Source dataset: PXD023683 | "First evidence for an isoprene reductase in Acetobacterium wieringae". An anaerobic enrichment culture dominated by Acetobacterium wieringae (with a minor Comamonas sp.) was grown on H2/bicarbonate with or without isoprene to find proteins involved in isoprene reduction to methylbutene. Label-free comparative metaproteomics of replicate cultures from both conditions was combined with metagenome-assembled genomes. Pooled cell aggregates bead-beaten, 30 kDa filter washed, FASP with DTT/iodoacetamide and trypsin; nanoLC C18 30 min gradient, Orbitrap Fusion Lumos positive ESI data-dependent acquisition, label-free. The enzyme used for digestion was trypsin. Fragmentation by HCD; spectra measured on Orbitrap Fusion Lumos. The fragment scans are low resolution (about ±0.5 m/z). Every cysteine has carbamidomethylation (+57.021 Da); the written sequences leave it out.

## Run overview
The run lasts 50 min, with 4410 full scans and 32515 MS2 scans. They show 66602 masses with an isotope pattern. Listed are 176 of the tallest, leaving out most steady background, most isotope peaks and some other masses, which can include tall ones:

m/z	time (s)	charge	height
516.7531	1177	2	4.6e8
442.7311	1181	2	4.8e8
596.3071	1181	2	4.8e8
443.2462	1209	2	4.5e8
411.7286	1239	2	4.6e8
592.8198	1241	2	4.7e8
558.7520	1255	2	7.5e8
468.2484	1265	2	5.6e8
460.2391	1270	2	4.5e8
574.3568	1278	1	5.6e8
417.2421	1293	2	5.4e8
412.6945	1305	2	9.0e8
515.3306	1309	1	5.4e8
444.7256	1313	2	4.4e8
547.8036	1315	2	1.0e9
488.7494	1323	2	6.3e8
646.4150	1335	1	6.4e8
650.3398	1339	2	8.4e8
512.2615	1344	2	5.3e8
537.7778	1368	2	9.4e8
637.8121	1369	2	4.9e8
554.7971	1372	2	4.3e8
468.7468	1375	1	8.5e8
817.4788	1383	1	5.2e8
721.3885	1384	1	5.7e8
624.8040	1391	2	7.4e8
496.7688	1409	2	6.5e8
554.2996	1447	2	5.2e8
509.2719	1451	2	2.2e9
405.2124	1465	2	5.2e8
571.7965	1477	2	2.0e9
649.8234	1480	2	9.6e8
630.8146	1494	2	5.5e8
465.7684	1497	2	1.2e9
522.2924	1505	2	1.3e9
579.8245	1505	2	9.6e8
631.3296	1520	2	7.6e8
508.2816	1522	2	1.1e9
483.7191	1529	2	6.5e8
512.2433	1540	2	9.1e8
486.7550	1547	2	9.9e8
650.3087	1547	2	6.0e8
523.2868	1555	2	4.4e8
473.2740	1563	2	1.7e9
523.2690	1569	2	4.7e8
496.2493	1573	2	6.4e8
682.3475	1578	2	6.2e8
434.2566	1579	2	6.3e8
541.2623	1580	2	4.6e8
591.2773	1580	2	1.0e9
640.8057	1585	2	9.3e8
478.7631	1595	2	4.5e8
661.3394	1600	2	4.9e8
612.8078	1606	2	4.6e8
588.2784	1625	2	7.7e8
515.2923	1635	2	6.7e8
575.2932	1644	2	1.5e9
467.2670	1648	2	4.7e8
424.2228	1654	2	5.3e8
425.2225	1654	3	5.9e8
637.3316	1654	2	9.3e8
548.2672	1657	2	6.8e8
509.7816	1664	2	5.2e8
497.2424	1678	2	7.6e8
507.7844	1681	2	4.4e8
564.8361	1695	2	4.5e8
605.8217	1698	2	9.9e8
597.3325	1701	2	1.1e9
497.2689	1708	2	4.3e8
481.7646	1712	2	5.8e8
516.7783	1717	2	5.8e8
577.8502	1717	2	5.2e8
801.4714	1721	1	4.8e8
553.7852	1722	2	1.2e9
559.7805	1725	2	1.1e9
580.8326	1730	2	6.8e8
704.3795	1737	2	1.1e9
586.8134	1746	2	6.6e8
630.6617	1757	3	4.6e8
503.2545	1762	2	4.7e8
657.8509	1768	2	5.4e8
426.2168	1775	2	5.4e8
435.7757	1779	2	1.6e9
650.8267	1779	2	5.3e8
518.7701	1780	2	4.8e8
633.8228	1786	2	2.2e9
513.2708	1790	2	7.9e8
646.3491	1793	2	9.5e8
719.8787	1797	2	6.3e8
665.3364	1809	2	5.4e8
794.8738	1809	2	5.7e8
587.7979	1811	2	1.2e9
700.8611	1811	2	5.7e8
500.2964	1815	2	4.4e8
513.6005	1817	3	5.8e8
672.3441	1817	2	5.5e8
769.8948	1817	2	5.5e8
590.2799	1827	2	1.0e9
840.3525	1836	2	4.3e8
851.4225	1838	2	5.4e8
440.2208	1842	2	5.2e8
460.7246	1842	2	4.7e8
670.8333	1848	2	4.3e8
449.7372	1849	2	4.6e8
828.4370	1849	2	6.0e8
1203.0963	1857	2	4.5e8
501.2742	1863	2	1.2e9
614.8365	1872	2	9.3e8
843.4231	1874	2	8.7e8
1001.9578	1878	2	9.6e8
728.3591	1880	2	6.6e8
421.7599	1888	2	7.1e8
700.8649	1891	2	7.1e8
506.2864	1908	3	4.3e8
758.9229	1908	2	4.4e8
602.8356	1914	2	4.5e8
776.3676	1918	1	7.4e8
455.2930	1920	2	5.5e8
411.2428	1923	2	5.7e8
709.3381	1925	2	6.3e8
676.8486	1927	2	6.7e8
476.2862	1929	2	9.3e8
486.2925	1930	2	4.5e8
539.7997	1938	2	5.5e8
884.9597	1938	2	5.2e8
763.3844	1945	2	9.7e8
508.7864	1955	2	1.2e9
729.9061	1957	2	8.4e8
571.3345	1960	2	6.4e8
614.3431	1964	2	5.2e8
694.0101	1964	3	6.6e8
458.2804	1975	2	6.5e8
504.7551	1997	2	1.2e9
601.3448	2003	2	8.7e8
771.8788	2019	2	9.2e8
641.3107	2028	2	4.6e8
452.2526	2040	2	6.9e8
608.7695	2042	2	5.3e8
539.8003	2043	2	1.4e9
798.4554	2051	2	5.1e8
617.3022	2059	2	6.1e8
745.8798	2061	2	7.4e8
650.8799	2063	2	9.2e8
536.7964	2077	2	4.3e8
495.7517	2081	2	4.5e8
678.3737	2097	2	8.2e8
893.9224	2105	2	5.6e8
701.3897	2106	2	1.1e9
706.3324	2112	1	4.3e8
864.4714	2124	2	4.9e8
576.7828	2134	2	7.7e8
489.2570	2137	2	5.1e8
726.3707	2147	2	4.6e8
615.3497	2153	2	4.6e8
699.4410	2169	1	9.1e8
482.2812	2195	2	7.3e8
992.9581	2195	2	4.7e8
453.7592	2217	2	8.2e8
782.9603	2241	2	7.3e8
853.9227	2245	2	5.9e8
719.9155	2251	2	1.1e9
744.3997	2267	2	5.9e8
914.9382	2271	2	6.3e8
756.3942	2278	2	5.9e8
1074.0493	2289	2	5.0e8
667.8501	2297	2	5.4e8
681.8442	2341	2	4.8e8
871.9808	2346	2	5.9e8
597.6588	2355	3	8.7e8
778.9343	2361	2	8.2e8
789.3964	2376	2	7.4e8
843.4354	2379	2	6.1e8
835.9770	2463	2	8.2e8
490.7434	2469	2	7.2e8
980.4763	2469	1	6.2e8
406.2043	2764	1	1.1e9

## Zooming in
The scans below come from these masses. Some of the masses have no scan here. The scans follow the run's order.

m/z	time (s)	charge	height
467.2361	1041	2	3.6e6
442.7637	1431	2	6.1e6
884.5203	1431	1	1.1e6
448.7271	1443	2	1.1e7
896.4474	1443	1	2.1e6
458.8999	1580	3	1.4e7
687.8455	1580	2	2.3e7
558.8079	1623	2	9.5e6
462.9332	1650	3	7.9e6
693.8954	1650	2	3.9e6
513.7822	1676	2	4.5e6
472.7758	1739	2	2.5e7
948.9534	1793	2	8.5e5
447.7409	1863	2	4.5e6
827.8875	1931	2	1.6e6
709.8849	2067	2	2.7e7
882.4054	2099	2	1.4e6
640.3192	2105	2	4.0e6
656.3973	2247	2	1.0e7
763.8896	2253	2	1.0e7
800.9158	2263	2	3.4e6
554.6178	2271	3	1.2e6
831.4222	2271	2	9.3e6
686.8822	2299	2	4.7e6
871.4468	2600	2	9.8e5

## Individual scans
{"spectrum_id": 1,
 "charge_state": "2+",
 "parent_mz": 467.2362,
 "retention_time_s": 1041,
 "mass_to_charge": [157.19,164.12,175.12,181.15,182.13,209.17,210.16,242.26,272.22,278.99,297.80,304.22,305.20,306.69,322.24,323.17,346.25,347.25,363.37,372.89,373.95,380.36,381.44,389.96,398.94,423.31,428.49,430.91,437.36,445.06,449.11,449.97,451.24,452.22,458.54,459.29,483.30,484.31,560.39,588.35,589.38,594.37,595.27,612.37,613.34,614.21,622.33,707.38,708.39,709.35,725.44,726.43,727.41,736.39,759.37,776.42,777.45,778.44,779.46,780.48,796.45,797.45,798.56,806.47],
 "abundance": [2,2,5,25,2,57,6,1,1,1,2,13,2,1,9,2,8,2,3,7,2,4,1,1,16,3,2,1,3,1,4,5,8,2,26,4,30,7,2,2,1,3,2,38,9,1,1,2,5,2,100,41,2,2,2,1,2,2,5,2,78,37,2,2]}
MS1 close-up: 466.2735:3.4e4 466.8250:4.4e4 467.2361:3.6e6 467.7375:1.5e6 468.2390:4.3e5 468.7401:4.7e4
Proposed peptides:
* HAIEHGNR (confident)
Assigned peaks:
* 157.19 = y1-H2O
* 175.12 = y1
* 181.15 = a2
* 209.17 = b2
* 304.22 = b3-H2O
* 322.24 = b3
* 346.25 = y3
* 363.37 = y6++
* 398.94 = y7++
* 423.31 = a4
* 451.24 = b4
* 452.22 = b4 13C
* 458.54 = p-H2O++
* 483.30 = y4
* 484.31 = y4 13C
* 588.35 = b5
* 589.38 = b5 13C
* 594.37 = y5-H2O
* 612.37 = y5
* 613.34 = y5 13C
* 708.39 = y6-NH3
* 709.35 = y6-NH3 13C
* 725.44 = y6
* 726.43 = y6 13C
* 759.37 = b7
* 778.44 = y7-H2O
* 779.46 = y7-NH3
* 780.48 = y7-NH3 13C
* 796.45 = y7
* 797.45 = y7 13C

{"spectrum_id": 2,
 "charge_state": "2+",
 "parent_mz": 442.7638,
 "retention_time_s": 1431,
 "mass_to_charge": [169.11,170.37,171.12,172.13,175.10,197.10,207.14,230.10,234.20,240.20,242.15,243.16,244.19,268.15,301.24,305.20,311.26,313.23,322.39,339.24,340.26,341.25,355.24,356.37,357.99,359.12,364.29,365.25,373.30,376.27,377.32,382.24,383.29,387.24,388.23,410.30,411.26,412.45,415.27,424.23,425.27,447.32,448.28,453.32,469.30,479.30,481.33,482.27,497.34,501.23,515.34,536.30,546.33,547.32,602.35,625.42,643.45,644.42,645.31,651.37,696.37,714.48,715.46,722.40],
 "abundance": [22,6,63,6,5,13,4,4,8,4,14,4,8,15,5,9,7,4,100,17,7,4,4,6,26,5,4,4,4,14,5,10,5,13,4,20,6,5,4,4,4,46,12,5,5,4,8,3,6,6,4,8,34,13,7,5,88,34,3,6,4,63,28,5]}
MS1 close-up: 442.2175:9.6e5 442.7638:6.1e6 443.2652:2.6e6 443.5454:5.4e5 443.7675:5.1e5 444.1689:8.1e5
Proposed peptides:
* AVAPVAAASK (confident)
Assigned peaks:
* 171.12 = b2
* 234.20 = y2
* 242.15 = b3
* 305.20 = y3
* 311.26 = a4
* 322.39 = y7++
* 339.24 = b4
* 357.99 = y8++
* 376.27 = y4
* 410.30 = a5
* 447.32 = y5
* 448.28 = y5 13C
* 481.33 = a6
* 546.33 = y6
* 547.32 = y6 13C
* 625.42 = y7-H2O
* 643.45 = y7
* 644.42 = y7 13C
* 651.37 = b8
* 714.48 = y8
* 715.46 = y8 13C

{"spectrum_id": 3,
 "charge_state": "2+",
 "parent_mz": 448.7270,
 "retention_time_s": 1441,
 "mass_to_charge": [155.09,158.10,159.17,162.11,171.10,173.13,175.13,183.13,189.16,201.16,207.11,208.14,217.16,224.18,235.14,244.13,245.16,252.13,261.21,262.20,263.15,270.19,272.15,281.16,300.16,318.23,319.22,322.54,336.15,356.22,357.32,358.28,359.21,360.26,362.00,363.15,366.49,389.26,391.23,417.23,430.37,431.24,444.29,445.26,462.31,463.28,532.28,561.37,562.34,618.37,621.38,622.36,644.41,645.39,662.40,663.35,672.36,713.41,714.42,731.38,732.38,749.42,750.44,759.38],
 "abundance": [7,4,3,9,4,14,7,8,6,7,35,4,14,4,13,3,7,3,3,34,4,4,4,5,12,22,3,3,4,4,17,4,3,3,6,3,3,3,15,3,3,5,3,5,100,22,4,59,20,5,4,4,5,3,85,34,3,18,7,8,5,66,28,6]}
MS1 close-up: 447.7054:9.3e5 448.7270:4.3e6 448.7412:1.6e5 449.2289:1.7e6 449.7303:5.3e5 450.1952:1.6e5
Proposed peptides:
* FSTVAESR (confident)
Assigned peaks:
* 158.10 = y1-NH3
* 175.13 = y1
* 207.11 = a2
* 217.16 = b2-H2O
* 235.14 = b2
* 245.16 = y2-NH3
* 262.20 = y2
* 318.23 = b3-H2O
* 336.15 = b3
* 391.23 = y3
* 417.23 = b4-H2O
* 444.29 = y4-H2O
* 445.26 = y4-NH3
* 462.31 = y4
* 463.28 = y4 13C
* 561.37 = y5
* 562.34 = y5 13C
* 644.41 = y6-H2O
* 662.40 = y6
* 663.35 = y6 13C
* 731.38 = y7-H2O
* 749.42 = y7
* 750.44 = y7 13C

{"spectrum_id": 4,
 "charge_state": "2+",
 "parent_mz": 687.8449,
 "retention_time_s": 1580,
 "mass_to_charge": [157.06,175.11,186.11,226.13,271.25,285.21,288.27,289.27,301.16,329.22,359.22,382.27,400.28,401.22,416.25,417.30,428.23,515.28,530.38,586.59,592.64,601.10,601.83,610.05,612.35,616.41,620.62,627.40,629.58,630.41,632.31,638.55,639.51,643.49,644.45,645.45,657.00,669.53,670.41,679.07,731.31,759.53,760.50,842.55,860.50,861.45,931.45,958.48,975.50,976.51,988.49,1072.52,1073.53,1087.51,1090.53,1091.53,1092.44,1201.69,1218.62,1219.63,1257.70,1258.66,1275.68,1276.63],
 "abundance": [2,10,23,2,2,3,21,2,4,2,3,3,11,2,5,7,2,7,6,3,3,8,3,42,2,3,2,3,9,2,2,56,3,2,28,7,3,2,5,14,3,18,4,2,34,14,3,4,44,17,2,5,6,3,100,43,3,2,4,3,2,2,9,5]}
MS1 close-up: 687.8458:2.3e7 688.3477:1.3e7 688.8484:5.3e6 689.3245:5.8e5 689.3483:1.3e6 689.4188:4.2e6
Proposed peptides:
* VGKDDTDNLEIR (confident)
Assigned peaks:
* 157.06 = b2
* 175.11 = y1
* 271.25 = y2-NH3
* 285.21 = b3
* 288.27 = y2
* 382.27 = b4-H2O
* 400.28 = b4
* 401.22 = b4 13C
* 417.30 = y3
* 515.28 = b5
* 530.38 = y4
* 601.10 = y10-H2O++ or b11++
* 610.05 = y10++
* 616.41 = b6
* 627.40 = y5-NH3
* 629.58 = y11-H2O++
* 638.55 = y11++
* 644.45 = y5
* 645.45 = y5 13C
* 679.07 = p-H2O++
* 731.31 = b7
* 759.53 = y6
* 760.50 = y6 13C
* 842.55 = y7-H2O
* 860.50 = y7
* 861.45 = y7 13C
* 975.50 = y8
* 976.51 = y8 13C
* 1072.52 = y9-H2O
* 1073.53 = y9-NH3
* 1087.51 = b10
* 1090.53 = y9
* 1091.53 = y9 13C
* 1201.69 = y10-NH3
* 1218.62 = y10
* 1219.63 = y10 13C
* 1257.70 = y11-H2O
* 1258.66 = y11-NH3
* 1275.68 = y11
* 1276.63 = y11 13C

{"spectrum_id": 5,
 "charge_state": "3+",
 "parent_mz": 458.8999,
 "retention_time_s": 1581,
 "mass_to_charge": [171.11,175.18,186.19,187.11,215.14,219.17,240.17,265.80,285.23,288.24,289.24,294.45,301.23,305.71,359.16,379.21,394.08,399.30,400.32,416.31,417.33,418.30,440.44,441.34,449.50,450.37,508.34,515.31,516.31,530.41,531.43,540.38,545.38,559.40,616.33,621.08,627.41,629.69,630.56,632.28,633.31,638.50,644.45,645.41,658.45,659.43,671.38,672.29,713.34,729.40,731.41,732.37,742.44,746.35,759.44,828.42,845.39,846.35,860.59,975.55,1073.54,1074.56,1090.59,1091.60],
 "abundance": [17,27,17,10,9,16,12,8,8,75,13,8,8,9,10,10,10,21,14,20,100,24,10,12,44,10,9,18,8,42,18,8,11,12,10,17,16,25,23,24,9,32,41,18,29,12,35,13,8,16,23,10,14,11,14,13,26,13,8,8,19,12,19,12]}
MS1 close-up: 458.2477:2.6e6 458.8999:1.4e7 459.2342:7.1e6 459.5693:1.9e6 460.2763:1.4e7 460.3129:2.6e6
Same neutral mass as scan 4, at another charge and at about the same time. Recurring here: scan 4's y3, y4, y5, y6, y7, y8, y9 and y11++.
Proposed peptides:
* VGKDDTDNLEIR (confident)
Assigned peaks:
* 175.18 = y1
* 265.80 = y4++
* 285.23 = b3
* 288.24 = y2
* 399.30 = y3-H2O
* 417.33 = y3
* 418.30 = y3 13C
* 515.31 = b5
* 516.31 = b5 13C
* 530.41 = y4
* 531.43 = y4 13C
* 616.33 = b6
* 627.41 = y5-NH3
* 638.50 = y11++
* 644.45 = y5
* 645.41 = y5 13C
* 713.34 = b7-H2O
* 731.41 = b7
* 732.37 = b7 13C
* 742.44 = y6-NH3
* 759.44 = y6
* 845.39 = b8
* 846.35 = b8 13C
* 860.59 = y7
* 975.55 = y8
* 1073.54 = y9-NH3
* 1074.56 = y9-NH3 13C
* 1090.59 = y9
* 1091.60 = y9 13C

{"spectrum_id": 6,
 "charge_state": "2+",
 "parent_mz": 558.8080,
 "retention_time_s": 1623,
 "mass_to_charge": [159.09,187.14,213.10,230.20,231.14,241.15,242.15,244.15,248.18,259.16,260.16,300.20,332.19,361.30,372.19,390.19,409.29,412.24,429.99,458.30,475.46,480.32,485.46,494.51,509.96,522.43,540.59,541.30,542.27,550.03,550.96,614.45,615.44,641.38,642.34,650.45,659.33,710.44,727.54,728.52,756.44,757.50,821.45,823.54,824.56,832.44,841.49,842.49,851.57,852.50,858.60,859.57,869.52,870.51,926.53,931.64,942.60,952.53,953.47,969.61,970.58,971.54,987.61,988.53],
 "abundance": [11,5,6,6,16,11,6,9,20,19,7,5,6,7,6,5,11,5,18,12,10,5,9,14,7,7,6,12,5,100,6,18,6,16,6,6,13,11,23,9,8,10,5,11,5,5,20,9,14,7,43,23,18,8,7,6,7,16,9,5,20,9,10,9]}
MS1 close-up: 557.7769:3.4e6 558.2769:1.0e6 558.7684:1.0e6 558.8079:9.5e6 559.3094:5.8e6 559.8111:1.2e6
Proposed peptides:
* EEMLRPITK (confident)
Assigned peaks:
* 230.20 = y2-H2O
* 231.14 = a2 or y2-NH3
* 241.15 = b2-H2O
* 248.18 = y2
* 259.16 = b2
* 361.30 = y3
* 372.19 = b3-H2O
* 390.19 = b3
* 429.99 = y7++
* 458.30 = y4
* 494.51 = y8++
* 550.03 = p-H2O++
* 614.45 = y5
* 615.44 = y5 13C
* 641.38 = b5-H2O
* 659.33 = b5
* 727.54 = y6
* 728.52 = y6 13C
* 756.44 = b6
* 841.49 = a7 or y7-NH3
* 851.57 = b7-H2O
* 858.60 = y7
* 859.57 = y7 13C
* 869.52 = b7
* 870.51 = b7 13C
* 942.60 = a8
* 952.53 = b8-H2O
* 953.47 = b8-H2O 13C
* 969.61 = y8-H2O
* 970.58 = b8
* 971.54 = b8 13C
* 987.61 = y8

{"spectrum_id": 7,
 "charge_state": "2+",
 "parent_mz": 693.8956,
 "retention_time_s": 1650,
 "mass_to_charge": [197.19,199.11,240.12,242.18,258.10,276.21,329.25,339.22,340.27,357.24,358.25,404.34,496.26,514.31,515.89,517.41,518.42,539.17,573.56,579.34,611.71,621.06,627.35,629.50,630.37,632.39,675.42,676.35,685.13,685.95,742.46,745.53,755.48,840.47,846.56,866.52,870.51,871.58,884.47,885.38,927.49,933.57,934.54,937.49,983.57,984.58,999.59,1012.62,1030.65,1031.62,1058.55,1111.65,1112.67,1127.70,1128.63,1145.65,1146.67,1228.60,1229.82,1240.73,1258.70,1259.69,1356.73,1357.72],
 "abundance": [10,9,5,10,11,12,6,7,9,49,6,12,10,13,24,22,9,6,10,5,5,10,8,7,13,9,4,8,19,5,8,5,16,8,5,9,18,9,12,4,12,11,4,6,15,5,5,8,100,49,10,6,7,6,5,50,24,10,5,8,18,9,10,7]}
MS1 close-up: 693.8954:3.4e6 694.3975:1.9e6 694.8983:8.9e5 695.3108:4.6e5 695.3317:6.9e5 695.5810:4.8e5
Proposed peptides:
* KIDPSTLDLKEK (confident)
Assigned peaks:
* 242.18 = b2
* 258.10 = y2-H2O
* 276.21 = y2
* 329.25 = a3
* 339.22 = b3-H2O
* 340.27 = b3-NH3
* 357.24 = b3
* 358.25 = b3 13C
* 404.34 = y3
* 515.89 = y9++
* 517.41 = y4
* 518.42 = y4 13C
* 573.56 = y10++
* 621.06 = b11++ or y11-H2O++
* 632.39 = y5
* 685.13 = p-H2O++
* 745.53 = y6
* 755.48 = b7
* 846.56 = y7
* 870.51 = b8
* 871.58 = b8 13C
* 933.57 = y8
* 934.54 = y8 13C
* 983.57 = b9
* 984.58 = b9 13C
* 1012.62 = y9-H2O
* 1030.65 = y9
* 1031.62 = y9 13C
* 1111.65 = b10
* 1127.70 = y10-H2O
* 1145.65 = y10
* 1146.67 = y10 13C
* 1240.73 = b11
* 1258.70 = y11
* 1259.69 = y11 13C

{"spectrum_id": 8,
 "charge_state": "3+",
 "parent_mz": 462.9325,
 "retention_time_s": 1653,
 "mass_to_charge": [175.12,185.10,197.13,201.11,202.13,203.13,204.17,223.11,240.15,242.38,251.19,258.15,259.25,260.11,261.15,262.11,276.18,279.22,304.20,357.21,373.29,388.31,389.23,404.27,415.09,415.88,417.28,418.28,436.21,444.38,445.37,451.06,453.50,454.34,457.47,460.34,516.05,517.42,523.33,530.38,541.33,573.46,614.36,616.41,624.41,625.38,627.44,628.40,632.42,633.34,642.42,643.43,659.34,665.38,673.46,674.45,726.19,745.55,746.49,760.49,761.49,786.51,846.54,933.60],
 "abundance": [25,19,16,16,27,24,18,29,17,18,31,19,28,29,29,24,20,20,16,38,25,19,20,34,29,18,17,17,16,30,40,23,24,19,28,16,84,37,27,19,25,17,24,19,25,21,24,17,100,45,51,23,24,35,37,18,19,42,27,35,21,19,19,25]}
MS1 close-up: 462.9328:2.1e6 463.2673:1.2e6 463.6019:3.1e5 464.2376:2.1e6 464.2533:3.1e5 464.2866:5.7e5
The same neutral mass as scan 7, in a different charge state and at about the same time. The peaks in common include scan 7's y3, y4, y5, y6, y7, y8, y9++ and y10++.
Proposed peptides:
* KIDPSTLDLKEK (confident)
Assigned peaks:
* 258.15 = y2-H2O
* 259.25 = y4++ or y2-NH3
* 276.18 = y2
* 357.21 = b3
* 373.29 = y6++
* 404.27 = y3
* 516.05 = y9++
* 517.42 = y4
* 523.33 = b5-H2O
* 541.33 = b5
* 573.46 = y10++
* 624.41 = b6-H2O
* 632.42 = y5
* 633.34 = y5 13C
* 642.42 = b6
* 643.43 = b6 13C
* 745.55 = y6
* 746.49 = y6 13C
* 846.54 = y7
* 933.60 = y8

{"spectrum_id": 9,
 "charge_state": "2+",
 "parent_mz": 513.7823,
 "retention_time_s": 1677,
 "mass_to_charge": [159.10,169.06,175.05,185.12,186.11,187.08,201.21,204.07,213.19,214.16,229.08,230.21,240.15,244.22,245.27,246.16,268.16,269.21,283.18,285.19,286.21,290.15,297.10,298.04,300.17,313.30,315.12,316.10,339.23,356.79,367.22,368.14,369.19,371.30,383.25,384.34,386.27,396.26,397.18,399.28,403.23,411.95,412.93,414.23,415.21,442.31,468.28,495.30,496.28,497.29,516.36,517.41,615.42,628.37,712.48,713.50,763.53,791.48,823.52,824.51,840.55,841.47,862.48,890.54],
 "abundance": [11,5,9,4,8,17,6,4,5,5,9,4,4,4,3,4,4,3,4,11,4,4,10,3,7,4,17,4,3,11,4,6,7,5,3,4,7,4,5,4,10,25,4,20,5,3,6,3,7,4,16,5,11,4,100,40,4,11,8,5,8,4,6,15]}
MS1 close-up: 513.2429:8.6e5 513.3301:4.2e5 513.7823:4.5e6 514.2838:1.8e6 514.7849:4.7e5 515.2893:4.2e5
Proposed peptides:
* GEQPVIIDR (confident)
Assigned peaks:
* 159.10 = a2
* 169.06 = b2-H2O
* 175.05 = y1
* 187.08 = b2
* 290.15 = y2
* 297.10 = b3-H2O
* 315.12 = b3
* 356.79 = y6++
* 386.27 = y3-NH3
* 403.23 = y3
* 516.36 = y4
* 517.41 = y4 13C
* 615.42 = y5
* 712.48 = y6
* 713.50 = y6 13C
* 823.52 = y7-NH3
* 840.55 = y7
* 841.47 = y7 13C

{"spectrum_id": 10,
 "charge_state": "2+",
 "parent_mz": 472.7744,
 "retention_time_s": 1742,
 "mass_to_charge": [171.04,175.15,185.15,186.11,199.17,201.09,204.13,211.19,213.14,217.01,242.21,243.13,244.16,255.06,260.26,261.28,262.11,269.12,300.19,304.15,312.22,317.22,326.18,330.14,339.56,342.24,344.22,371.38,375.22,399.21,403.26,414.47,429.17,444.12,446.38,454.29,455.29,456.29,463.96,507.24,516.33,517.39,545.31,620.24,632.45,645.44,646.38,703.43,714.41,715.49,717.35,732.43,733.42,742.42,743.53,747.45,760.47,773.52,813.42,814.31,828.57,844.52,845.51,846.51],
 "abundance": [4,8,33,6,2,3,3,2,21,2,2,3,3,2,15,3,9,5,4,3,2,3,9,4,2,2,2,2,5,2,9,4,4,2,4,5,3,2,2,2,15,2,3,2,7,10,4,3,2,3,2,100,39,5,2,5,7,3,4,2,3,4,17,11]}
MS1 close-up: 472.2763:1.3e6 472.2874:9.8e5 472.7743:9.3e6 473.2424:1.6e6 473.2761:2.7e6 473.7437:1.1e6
Proposed peptides:
* VLSEIVER (confident)
Assigned peaks:
* 175.15 = y1
* 185.15 = a2
* 213.14 = b2
* 300.19 = b3
* 304.15 = y2
* 403.26 = y3
* 429.17 = b4
* 516.33 = y4
* 517.39 = y4 13C
* 645.44 = y5
* 646.38 = y5 13C
* 714.41 = y6-H2O
* 732.43 = y6
* 733.42 = y6 13C
* 742.42 = a7
* 845.51 = y7
* 846.51 = y7 13C

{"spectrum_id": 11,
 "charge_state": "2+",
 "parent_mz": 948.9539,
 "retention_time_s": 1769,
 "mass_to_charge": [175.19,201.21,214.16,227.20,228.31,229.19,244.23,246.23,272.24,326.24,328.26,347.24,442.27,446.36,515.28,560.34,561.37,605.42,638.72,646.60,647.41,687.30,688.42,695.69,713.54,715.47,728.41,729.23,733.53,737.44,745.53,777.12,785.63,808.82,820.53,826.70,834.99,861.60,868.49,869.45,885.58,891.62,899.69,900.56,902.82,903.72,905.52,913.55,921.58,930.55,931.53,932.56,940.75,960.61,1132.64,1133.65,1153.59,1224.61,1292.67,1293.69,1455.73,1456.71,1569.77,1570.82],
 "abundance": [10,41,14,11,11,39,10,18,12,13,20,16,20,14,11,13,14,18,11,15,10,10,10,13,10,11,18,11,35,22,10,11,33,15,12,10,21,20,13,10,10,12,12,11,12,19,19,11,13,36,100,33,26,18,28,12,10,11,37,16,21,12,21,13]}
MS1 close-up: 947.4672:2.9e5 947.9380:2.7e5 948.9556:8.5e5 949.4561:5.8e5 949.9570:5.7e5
Proposed peptides:
* DIVNYCGDVKGDDVTVK (confident)
Assigned peaks:
* 201.21 = a2
* 228.31 = y2-H2O
* 229.19 = b2
* 246.23 = y2
* 328.26 = b3
* 347.24 = y3
* 442.27 = b4
* 446.36 = y4
* 561.37 = y5
* 605.42 = b5
* 715.47 = y7-H2O
* 728.41 = y13++
* 733.53 = y7
* 737.44 = a6
* 785.63 = y14++
* 834.99 = y15++
* 861.60 = y8
* 891.62 = y16++
* 960.61 = y9
* 1132.64 = y11
* 1133.65 = y11 13C
* 1292.67 = y12
* 1293.69 = y12 13C
* 1455.73 = y13
* 1456.71 = y13 13C
* 1569.77 = y14
* 1570.82 = y14 13C

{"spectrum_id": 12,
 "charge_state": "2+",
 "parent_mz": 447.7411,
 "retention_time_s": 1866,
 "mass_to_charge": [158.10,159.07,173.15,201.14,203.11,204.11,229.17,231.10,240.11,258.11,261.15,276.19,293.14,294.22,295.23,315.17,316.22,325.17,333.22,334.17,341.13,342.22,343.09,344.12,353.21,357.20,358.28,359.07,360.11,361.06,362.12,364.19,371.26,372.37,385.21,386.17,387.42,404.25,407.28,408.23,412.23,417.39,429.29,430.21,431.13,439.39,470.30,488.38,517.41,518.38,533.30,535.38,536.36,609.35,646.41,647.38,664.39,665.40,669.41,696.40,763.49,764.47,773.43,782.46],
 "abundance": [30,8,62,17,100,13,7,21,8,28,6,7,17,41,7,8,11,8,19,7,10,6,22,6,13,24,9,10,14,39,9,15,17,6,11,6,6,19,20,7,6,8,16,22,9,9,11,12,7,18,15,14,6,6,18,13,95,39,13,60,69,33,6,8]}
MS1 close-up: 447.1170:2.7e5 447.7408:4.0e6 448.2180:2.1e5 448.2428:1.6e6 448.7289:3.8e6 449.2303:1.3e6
Proposed peptides:
* MVEQIFK (confident)
Assigned peaks:
* 203.11 = a2
* 231.10 = b2
* 276.19 = y2-H2O
* 294.22 = y2
* 360.11 = b3
* 407.28 = y3
* 408.23 = y3 13C
* 470.30 = b4-H2O
* 488.38 = b4
* 517.41 = y4-H2O
* 535.38 = y4
* 536.36 = y4 13C
* 646.41 = y5-H2O
* 664.39 = y5
* 665.40 = y5 13C
* 763.49 = y6
* 764.47 = y6 13C

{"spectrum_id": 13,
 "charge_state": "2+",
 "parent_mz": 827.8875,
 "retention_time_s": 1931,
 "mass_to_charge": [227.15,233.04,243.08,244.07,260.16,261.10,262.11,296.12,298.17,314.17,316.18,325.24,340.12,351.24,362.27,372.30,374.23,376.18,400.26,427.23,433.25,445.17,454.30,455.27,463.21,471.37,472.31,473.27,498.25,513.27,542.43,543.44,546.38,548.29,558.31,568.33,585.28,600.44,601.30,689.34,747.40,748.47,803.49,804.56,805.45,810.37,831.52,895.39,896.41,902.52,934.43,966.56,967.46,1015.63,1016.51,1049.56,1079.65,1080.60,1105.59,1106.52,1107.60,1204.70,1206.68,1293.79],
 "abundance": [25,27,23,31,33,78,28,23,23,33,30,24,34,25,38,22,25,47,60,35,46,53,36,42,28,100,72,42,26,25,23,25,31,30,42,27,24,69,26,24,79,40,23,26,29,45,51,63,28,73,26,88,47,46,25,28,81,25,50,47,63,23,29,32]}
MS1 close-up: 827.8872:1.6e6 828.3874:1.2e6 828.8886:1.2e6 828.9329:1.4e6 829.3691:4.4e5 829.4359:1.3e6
Proposed peptides:
* MEDSLLASM(ox)DIATNK (confident)
Assigned peaks:
* 233.04 = a2
* 243.08 = b2-H2O or y2-H2O
* 261.10 = y2 or b2
* 362.27 = y3
* 376.18 = b3
* 433.25 = y4
* 445.17 = b4-H2O
* 463.21 = b4
* 546.38 = y5
* 558.31 = b5-H2O
* 689.34 = b6
* 895.39 = y8
* 896.41 = y8 13C
* 966.56 = y9
* 967.46 = y9 13C
* 1079.65 = y10
* 1080.60 = y10 13C
* 1204.70 = b11-H2O
* 1293.79 = b12

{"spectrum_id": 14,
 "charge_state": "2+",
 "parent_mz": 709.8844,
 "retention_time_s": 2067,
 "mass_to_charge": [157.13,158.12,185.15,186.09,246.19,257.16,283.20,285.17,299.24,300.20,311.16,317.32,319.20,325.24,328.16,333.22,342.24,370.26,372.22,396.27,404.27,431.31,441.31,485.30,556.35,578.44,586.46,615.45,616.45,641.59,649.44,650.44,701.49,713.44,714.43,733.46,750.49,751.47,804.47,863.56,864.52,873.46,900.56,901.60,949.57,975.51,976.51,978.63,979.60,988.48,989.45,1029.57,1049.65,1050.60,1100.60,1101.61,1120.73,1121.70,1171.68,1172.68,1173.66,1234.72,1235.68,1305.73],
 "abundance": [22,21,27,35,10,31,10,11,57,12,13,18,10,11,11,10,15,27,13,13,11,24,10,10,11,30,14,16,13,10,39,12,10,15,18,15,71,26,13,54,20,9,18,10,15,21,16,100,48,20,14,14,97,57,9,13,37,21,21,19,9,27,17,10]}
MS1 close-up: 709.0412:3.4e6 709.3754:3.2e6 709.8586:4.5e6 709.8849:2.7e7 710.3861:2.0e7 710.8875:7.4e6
Proposed peptides:
* LANAADLTAFNAVK (confident)
Assigned peaks:
* 157.13 = a2
* 185.15 = b2
* 246.19 = y2
* 299.24 = b3
* 317.32 = y3
* 342.24 = a4
* 370.26 = b4
* 431.31 = y4
* 441.31 = b5
* 556.35 = b6
* 578.44 = y5
* 649.44 = y6
* 650.44 = y6 13C
* 733.46 = y7-NH3
* 750.49 = y7
* 751.47 = y7 13C
* 863.56 = y8
* 864.52 = y8 13C
* 978.63 = y9
* 979.60 = y9 13C
* 988.48 = b10
* 989.45 = b10 13C
* 1049.65 = y10
* 1050.60 = y10 13C
* 1120.73 = y11
* 1121.70 = y11 13C
* 1234.72 = y12
* 1235.68 = y12 13C
* 1305.73 = y13

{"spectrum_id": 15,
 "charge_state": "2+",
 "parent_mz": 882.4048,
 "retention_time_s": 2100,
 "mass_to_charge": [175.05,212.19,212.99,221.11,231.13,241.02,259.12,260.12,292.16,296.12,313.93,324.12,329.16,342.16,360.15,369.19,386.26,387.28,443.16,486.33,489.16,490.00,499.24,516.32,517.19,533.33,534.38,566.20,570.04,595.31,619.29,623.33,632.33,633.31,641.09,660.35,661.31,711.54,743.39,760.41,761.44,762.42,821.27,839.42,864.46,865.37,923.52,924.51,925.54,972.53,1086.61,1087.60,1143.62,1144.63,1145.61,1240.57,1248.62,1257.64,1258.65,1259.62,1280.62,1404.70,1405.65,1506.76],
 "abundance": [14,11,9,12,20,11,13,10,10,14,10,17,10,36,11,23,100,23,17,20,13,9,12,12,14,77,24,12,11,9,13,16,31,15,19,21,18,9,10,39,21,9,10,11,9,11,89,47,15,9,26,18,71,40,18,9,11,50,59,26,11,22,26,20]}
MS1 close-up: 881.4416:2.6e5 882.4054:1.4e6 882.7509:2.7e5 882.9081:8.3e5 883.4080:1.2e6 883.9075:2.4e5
Proposed peptides:
* EETFNGYYQVFPNR (confident)
Assigned peaks:
* 175.05 = y1
* 231.13 = a2
* 241.02 = b2-H2O
* 259.12 = b2
* 342.16 = b3-H2O
* 360.15 = b3
* 369.19 = y3-NH3
* 386.26 = y3
* 387.28 = y3 13C
* 489.16 = b4-H2O
* 516.32 = y4-NH3
* 533.33 = y4
* 534.38 = y4 13C
* 632.33 = y5
* 633.31 = y5 13C
* 660.35 = b6-H2O
* 743.39 = y6-NH3
* 760.41 = y6
* 761.44 = y6 13C
* 923.52 = y7
* 924.51 = y7 13C
* 1086.61 = y8
* 1087.60 = y8 13C
* 1143.62 = y9
* 1144.63 = y9 13C
* 1240.57 = y10-NH3
* 1257.64 = y10
* 1404.70 = y11

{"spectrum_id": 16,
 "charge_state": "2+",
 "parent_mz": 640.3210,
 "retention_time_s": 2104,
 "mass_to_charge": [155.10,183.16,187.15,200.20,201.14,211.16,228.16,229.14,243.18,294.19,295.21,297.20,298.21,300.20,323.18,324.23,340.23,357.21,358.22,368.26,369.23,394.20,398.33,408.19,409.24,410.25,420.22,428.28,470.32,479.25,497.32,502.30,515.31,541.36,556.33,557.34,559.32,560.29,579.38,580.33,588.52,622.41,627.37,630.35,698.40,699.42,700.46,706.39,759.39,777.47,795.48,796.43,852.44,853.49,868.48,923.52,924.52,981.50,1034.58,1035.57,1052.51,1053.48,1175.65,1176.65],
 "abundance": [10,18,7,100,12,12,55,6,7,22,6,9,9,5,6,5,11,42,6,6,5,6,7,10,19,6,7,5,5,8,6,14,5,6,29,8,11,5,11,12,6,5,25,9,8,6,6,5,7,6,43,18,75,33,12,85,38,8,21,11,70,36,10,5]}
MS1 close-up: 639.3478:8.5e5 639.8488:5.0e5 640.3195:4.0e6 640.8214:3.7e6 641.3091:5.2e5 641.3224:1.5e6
Proposed peptides:
* NLEAGPAAFDFK (confident)
Assigned peaks:
* 200.20 = a2
* 211.16 = b2-NH3
* 228.16 = b2
* 294.19 = y2
* 340.23 = b3-NH3
* 357.21 = b3
* 358.22 = b3 13C
* 398.33 = y7++
* 409.24 = y3
* 428.28 = b4
* 556.33 = y4
* 557.34 = y4 13C
* 627.37 = y5
* 698.40 = y6
* 706.39 = b8-H2O
* 777.47 = y7-H2O
* 795.48 = y7
* 796.43 = y7 13C
* 852.44 = y8
* 853.49 = y8 13C
* 923.52 = y9
* 924.52 = y9 13C
* 1034.58 = y10-H2O
* 1035.57 = y10-H2O 13C
* 1052.51 = y10
* 1053.48 = y10 13C

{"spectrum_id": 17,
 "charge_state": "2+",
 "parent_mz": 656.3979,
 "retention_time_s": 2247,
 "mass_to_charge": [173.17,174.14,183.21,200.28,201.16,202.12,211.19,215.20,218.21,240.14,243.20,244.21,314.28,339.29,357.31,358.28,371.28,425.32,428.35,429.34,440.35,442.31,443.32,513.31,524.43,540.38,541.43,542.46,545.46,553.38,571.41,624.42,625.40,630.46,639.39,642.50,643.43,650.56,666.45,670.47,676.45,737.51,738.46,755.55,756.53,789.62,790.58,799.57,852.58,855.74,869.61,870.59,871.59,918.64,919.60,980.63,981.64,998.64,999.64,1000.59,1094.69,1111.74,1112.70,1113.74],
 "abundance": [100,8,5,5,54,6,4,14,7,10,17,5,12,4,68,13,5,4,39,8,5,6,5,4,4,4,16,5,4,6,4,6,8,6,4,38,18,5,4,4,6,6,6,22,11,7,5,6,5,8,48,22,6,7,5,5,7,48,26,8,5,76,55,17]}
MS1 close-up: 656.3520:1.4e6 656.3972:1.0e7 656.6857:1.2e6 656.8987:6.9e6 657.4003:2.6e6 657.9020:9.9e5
Proposed peptides:
* TVLENLTLAPIK (confident)
Assigned peaks:
* 173.17 = a2
* 183.21 = b2-H2O
* 201.16 = b2
* 243.20 = y2-NH3
* 314.28 = b3
* 339.29 = y3-H2O
* 357.31 = y3
* 358.28 = y3 13C
* 425.32 = b4-H2O
* 428.35 = y4
* 429.34 = y4 13C
* 443.32 = b4
* 524.43 = y5-NH3
* 540.38 = b5-NH3
* 541.43 = y5
* 542.46 = y5 13C
* 624.42 = y6-H2O
* 625.40 = y6-NH3
* 642.50 = y6
* 643.43 = y6 13C
* 670.47 = b6
* 737.51 = y7-H2O
* 738.46 = y7-NH3
* 755.55 = y7
* 756.53 = y7 13C
* 852.58 = y8-NH3
* 869.61 = y8
* 870.59 = y8 13C
* 980.63 = y9-H2O
* 981.64 = y9-NH3
* 998.64 = y9
* 999.64 = y9 13C
* 1094.69 = y10-NH3
* 1111.74 = y10
* 1112.70 = y10 13C

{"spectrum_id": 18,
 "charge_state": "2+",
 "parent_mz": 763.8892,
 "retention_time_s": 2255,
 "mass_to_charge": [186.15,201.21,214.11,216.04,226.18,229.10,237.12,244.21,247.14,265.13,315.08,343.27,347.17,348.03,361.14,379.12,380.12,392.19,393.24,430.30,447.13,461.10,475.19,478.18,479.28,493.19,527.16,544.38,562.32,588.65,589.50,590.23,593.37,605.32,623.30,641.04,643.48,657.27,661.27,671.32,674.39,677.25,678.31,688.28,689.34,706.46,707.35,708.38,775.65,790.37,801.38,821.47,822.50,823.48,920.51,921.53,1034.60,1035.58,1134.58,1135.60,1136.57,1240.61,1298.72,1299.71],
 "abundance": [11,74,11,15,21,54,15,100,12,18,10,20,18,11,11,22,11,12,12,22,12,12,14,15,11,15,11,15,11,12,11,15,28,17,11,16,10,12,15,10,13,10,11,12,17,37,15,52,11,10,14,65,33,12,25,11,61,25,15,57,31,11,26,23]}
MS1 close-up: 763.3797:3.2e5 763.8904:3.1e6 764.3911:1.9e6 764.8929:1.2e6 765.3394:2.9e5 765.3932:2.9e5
Proposed peptides:
* DLYTNVIDYSVPK (confident)
Assigned peaks:
* 201.21 = a2
* 226.18 = y2-H2O
* 229.10 = b2
* 244.21 = y2
* 343.27 = y3
* 392.19 = b3
* 430.30 = y4
* 475.19 = b4-H2O
* 493.19 = b4
* 590.23 = b5-NH3
* 593.37 = y5
* 688.28 = b6-H2O
* 689.34 = b6-NH3
* 706.46 = b6 or y12++
* 708.38 = y6
* 801.38 = b7-H2O
* 821.47 = y7
* 822.50 = y7 13C
* 920.51 = y8
* 921.53 = y8 13C
* 1034.60 = y9
* 1035.58 = y9 13C
* 1135.60 = y10
* 1136.57 = y10 13C
* 1298.72 = y11
* 1299.71 = y11 13C

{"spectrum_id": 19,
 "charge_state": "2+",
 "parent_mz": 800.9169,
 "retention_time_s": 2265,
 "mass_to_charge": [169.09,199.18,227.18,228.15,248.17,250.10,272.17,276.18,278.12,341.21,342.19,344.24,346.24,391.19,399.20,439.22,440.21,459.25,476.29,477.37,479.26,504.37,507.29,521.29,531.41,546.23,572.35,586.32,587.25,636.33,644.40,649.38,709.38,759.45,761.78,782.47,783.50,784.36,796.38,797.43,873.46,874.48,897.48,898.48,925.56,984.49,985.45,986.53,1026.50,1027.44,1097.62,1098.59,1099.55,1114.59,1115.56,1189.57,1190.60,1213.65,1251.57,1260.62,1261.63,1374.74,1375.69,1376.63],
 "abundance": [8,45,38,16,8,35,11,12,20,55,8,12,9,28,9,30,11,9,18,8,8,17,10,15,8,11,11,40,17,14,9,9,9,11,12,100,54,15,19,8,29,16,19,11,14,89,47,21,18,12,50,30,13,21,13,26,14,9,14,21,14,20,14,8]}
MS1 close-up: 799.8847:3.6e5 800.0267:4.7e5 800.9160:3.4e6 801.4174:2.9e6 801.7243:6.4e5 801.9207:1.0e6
Proposed peptides:
* LLNYISDPVFYEK (confident)
Assigned peaks:
* 199.18 = a2
* 227.18 = b2
* 276.18 = y2
* 341.21 = b3
* 439.22 = y3
* 440.21 = y3 13C
* 476.29 = a4
* 504.37 = b4
* 586.32 = y4
* 587.25 = y4 13C
* 782.47 = y6
* 783.50 = y6 13C
* 897.48 = y7
* 984.49 = y8
* 985.45 = y8 13C
* 1097.62 = y9
* 1098.59 = y9 13C
* 1260.62 = y10
* 1261.63 = y10 13C
* 1374.74 = y11
* 1375.69 = y11 13C

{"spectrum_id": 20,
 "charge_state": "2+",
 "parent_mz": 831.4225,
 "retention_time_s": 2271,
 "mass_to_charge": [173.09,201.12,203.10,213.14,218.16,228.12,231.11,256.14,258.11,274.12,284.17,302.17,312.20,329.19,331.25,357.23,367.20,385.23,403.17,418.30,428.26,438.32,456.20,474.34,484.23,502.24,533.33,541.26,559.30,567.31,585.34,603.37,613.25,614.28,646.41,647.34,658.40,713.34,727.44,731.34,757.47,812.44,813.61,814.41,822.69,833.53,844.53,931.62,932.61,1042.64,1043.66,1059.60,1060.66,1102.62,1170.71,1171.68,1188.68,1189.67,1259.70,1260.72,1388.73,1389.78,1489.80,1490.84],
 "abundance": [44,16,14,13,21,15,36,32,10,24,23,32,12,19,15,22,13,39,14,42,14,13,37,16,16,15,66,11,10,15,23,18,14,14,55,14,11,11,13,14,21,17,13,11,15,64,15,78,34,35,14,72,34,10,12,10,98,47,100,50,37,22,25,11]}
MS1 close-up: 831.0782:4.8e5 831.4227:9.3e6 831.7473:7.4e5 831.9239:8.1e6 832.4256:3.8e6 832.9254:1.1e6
Proposed peptides:
* TATEAEQVWIDSLAK (confident)
Assigned peaks:
* 173.09 = b2
* 201.12 = y2-NH3
* 218.16 = y2
* 256.14 = b3-H2O
* 274.12 = b3
* 331.25 = y3
* 385.23 = b4-H2O
* 403.17 = b4
* 418.30 = y4
* 456.20 = b5-H2O
* 474.34 = b5
* 533.33 = y5
* 585.34 = b6-H2O
* 603.37 = b6
* 646.41 = y6
* 647.34 = y6 13C
* 713.34 = b7-H2O
* 731.34 = b7
* 812.44 = b8-H2O
* 822.69 = p-H2O++
* 931.62 = y8
* 932.61 = y8 13C
* 1059.60 = y9
* 1060.66 = y9 13C
* 1170.71 = y10-H2O
* 1188.68 = y10
* 1189.67 = y10 13C
* 1259.70 = y11
* 1260.72 = y11 13C
* 1388.73 = y12
* 1389.78 = y12 13C
* 1489.80 = y13
* 1490.84 = y13 13C

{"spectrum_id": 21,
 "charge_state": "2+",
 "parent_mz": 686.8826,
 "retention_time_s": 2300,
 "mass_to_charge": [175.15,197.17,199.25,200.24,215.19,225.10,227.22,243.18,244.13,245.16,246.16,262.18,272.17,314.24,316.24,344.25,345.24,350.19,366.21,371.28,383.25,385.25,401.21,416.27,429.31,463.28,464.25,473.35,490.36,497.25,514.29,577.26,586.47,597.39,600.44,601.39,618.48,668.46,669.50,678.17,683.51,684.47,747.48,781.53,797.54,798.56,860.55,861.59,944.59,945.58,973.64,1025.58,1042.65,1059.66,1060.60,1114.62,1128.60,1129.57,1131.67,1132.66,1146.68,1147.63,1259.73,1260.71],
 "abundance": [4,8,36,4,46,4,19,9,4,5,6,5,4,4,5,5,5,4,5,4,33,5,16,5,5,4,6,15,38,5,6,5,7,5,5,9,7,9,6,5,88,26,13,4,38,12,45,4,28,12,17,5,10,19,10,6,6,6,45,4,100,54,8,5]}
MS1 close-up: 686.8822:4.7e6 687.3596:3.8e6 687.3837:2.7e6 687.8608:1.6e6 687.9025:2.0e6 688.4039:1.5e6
Proposed peptides:
* ILSDFNPLGAVAR (confident)
Assigned peaks:
* 175.15 = y1
* 199.25 = a2
* 227.22 = b2
* 246.16 = y2
* 314.24 = b3
* 345.24 = y3
* 401.21 = a4
* 416.27 = y4
* 429.31 = b4
* 473.35 = y5
* 586.47 = y6
* 683.51 = y7
* 684.47 = y7 13C
* 797.54 = y8
* 798.56 = y8 13C
* 944.59 = y9
* 945.58 = y9 13C
* 1042.65 = y10-NH3
* 1059.66 = y10
* 1060.60 = y10 13C
* 1128.60 = y11-H2O
* 1129.57 = y11-NH3
* 1146.68 = y11
* 1147.63 = y11 13C
* 1259.73 = y12
* 1260.71 = y12 13C

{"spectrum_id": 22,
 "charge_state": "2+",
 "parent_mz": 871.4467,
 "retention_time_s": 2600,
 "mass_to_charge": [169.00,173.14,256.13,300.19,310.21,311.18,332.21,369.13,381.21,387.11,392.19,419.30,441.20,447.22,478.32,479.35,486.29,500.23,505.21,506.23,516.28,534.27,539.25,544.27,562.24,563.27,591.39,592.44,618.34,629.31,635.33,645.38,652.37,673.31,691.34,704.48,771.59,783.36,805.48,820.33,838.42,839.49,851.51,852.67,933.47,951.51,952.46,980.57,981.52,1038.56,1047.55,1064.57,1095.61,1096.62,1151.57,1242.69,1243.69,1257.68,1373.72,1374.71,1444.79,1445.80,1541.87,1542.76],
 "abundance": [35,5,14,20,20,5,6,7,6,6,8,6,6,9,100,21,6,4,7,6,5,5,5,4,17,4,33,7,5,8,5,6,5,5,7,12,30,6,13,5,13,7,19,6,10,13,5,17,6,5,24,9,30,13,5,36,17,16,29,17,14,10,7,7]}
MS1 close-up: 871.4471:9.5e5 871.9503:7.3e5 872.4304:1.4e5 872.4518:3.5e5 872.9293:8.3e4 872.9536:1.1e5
Proposed peptides:
* ISPAMFDEFILPAYK (confident)
Assigned peaks:
* 173.14 = a2
* 310.21 = y2
* 369.13 = b4
* 381.21 = y3
* 478.32 = y4
* 479.35 = y4 13C
* 500.23 = b5
* 591.39 = y5
* 592.44 = y5 13C
* 629.31 = b6-H2O
* 704.48 = y6
* 771.59 = y13++
* 851.51 = y7
* 852.67 = y7 13C
* 980.57 = y8
* 981.52 = y8 13C
* 1038.56 = b9
* 1095.61 = y9
* 1096.62 = y9 13C
* 1151.57 = b10
* 1242.69 = y10
* 1243.69 = y10 13C
* 1373.72 = y11
* 1374.71 = y11 13C
* 1444.79 = y12
* 1445.80 = y12 13C
* 1541.87 = y13
* 1542.76 = y13 13C

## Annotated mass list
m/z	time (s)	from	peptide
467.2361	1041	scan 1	HAIEHGNR
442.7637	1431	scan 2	AVAPVAAASK
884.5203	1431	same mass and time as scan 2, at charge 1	AVAPVAAASK
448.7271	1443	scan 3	FSTVAESR
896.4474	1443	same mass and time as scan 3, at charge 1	FSTVAESR
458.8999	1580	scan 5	VGKDDTDNLEIR
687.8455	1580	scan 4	VGKDDTDNLEIR
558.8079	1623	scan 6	EEMLRPITK
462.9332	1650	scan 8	KIDPSTLDLKEK
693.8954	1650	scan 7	KIDPSTLDLKEK
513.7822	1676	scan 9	GEQPVIIDR
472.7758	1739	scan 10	VLSEIVER
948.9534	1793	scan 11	DIVNYCGDVKGDDVTVK
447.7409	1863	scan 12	MVEQIFK
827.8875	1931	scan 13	MEDSLLASM(ox)DIATNK
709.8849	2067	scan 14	LANAADLTAFNAVK
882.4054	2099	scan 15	EETFNGYYQVFPNR
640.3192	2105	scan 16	NLEAGPAAFDFK
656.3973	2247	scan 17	TVLENLTLAPIK
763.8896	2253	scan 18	DLYTNVIDYSVPK
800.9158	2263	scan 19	LLNYISDPVFYEK
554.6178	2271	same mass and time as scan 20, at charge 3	TATEAEQVWIDSLAK
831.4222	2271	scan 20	TATEAEQVWIDSLAK
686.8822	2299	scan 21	ILSDFNPLGAVAR
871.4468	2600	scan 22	ISPAMFDEFILPAYK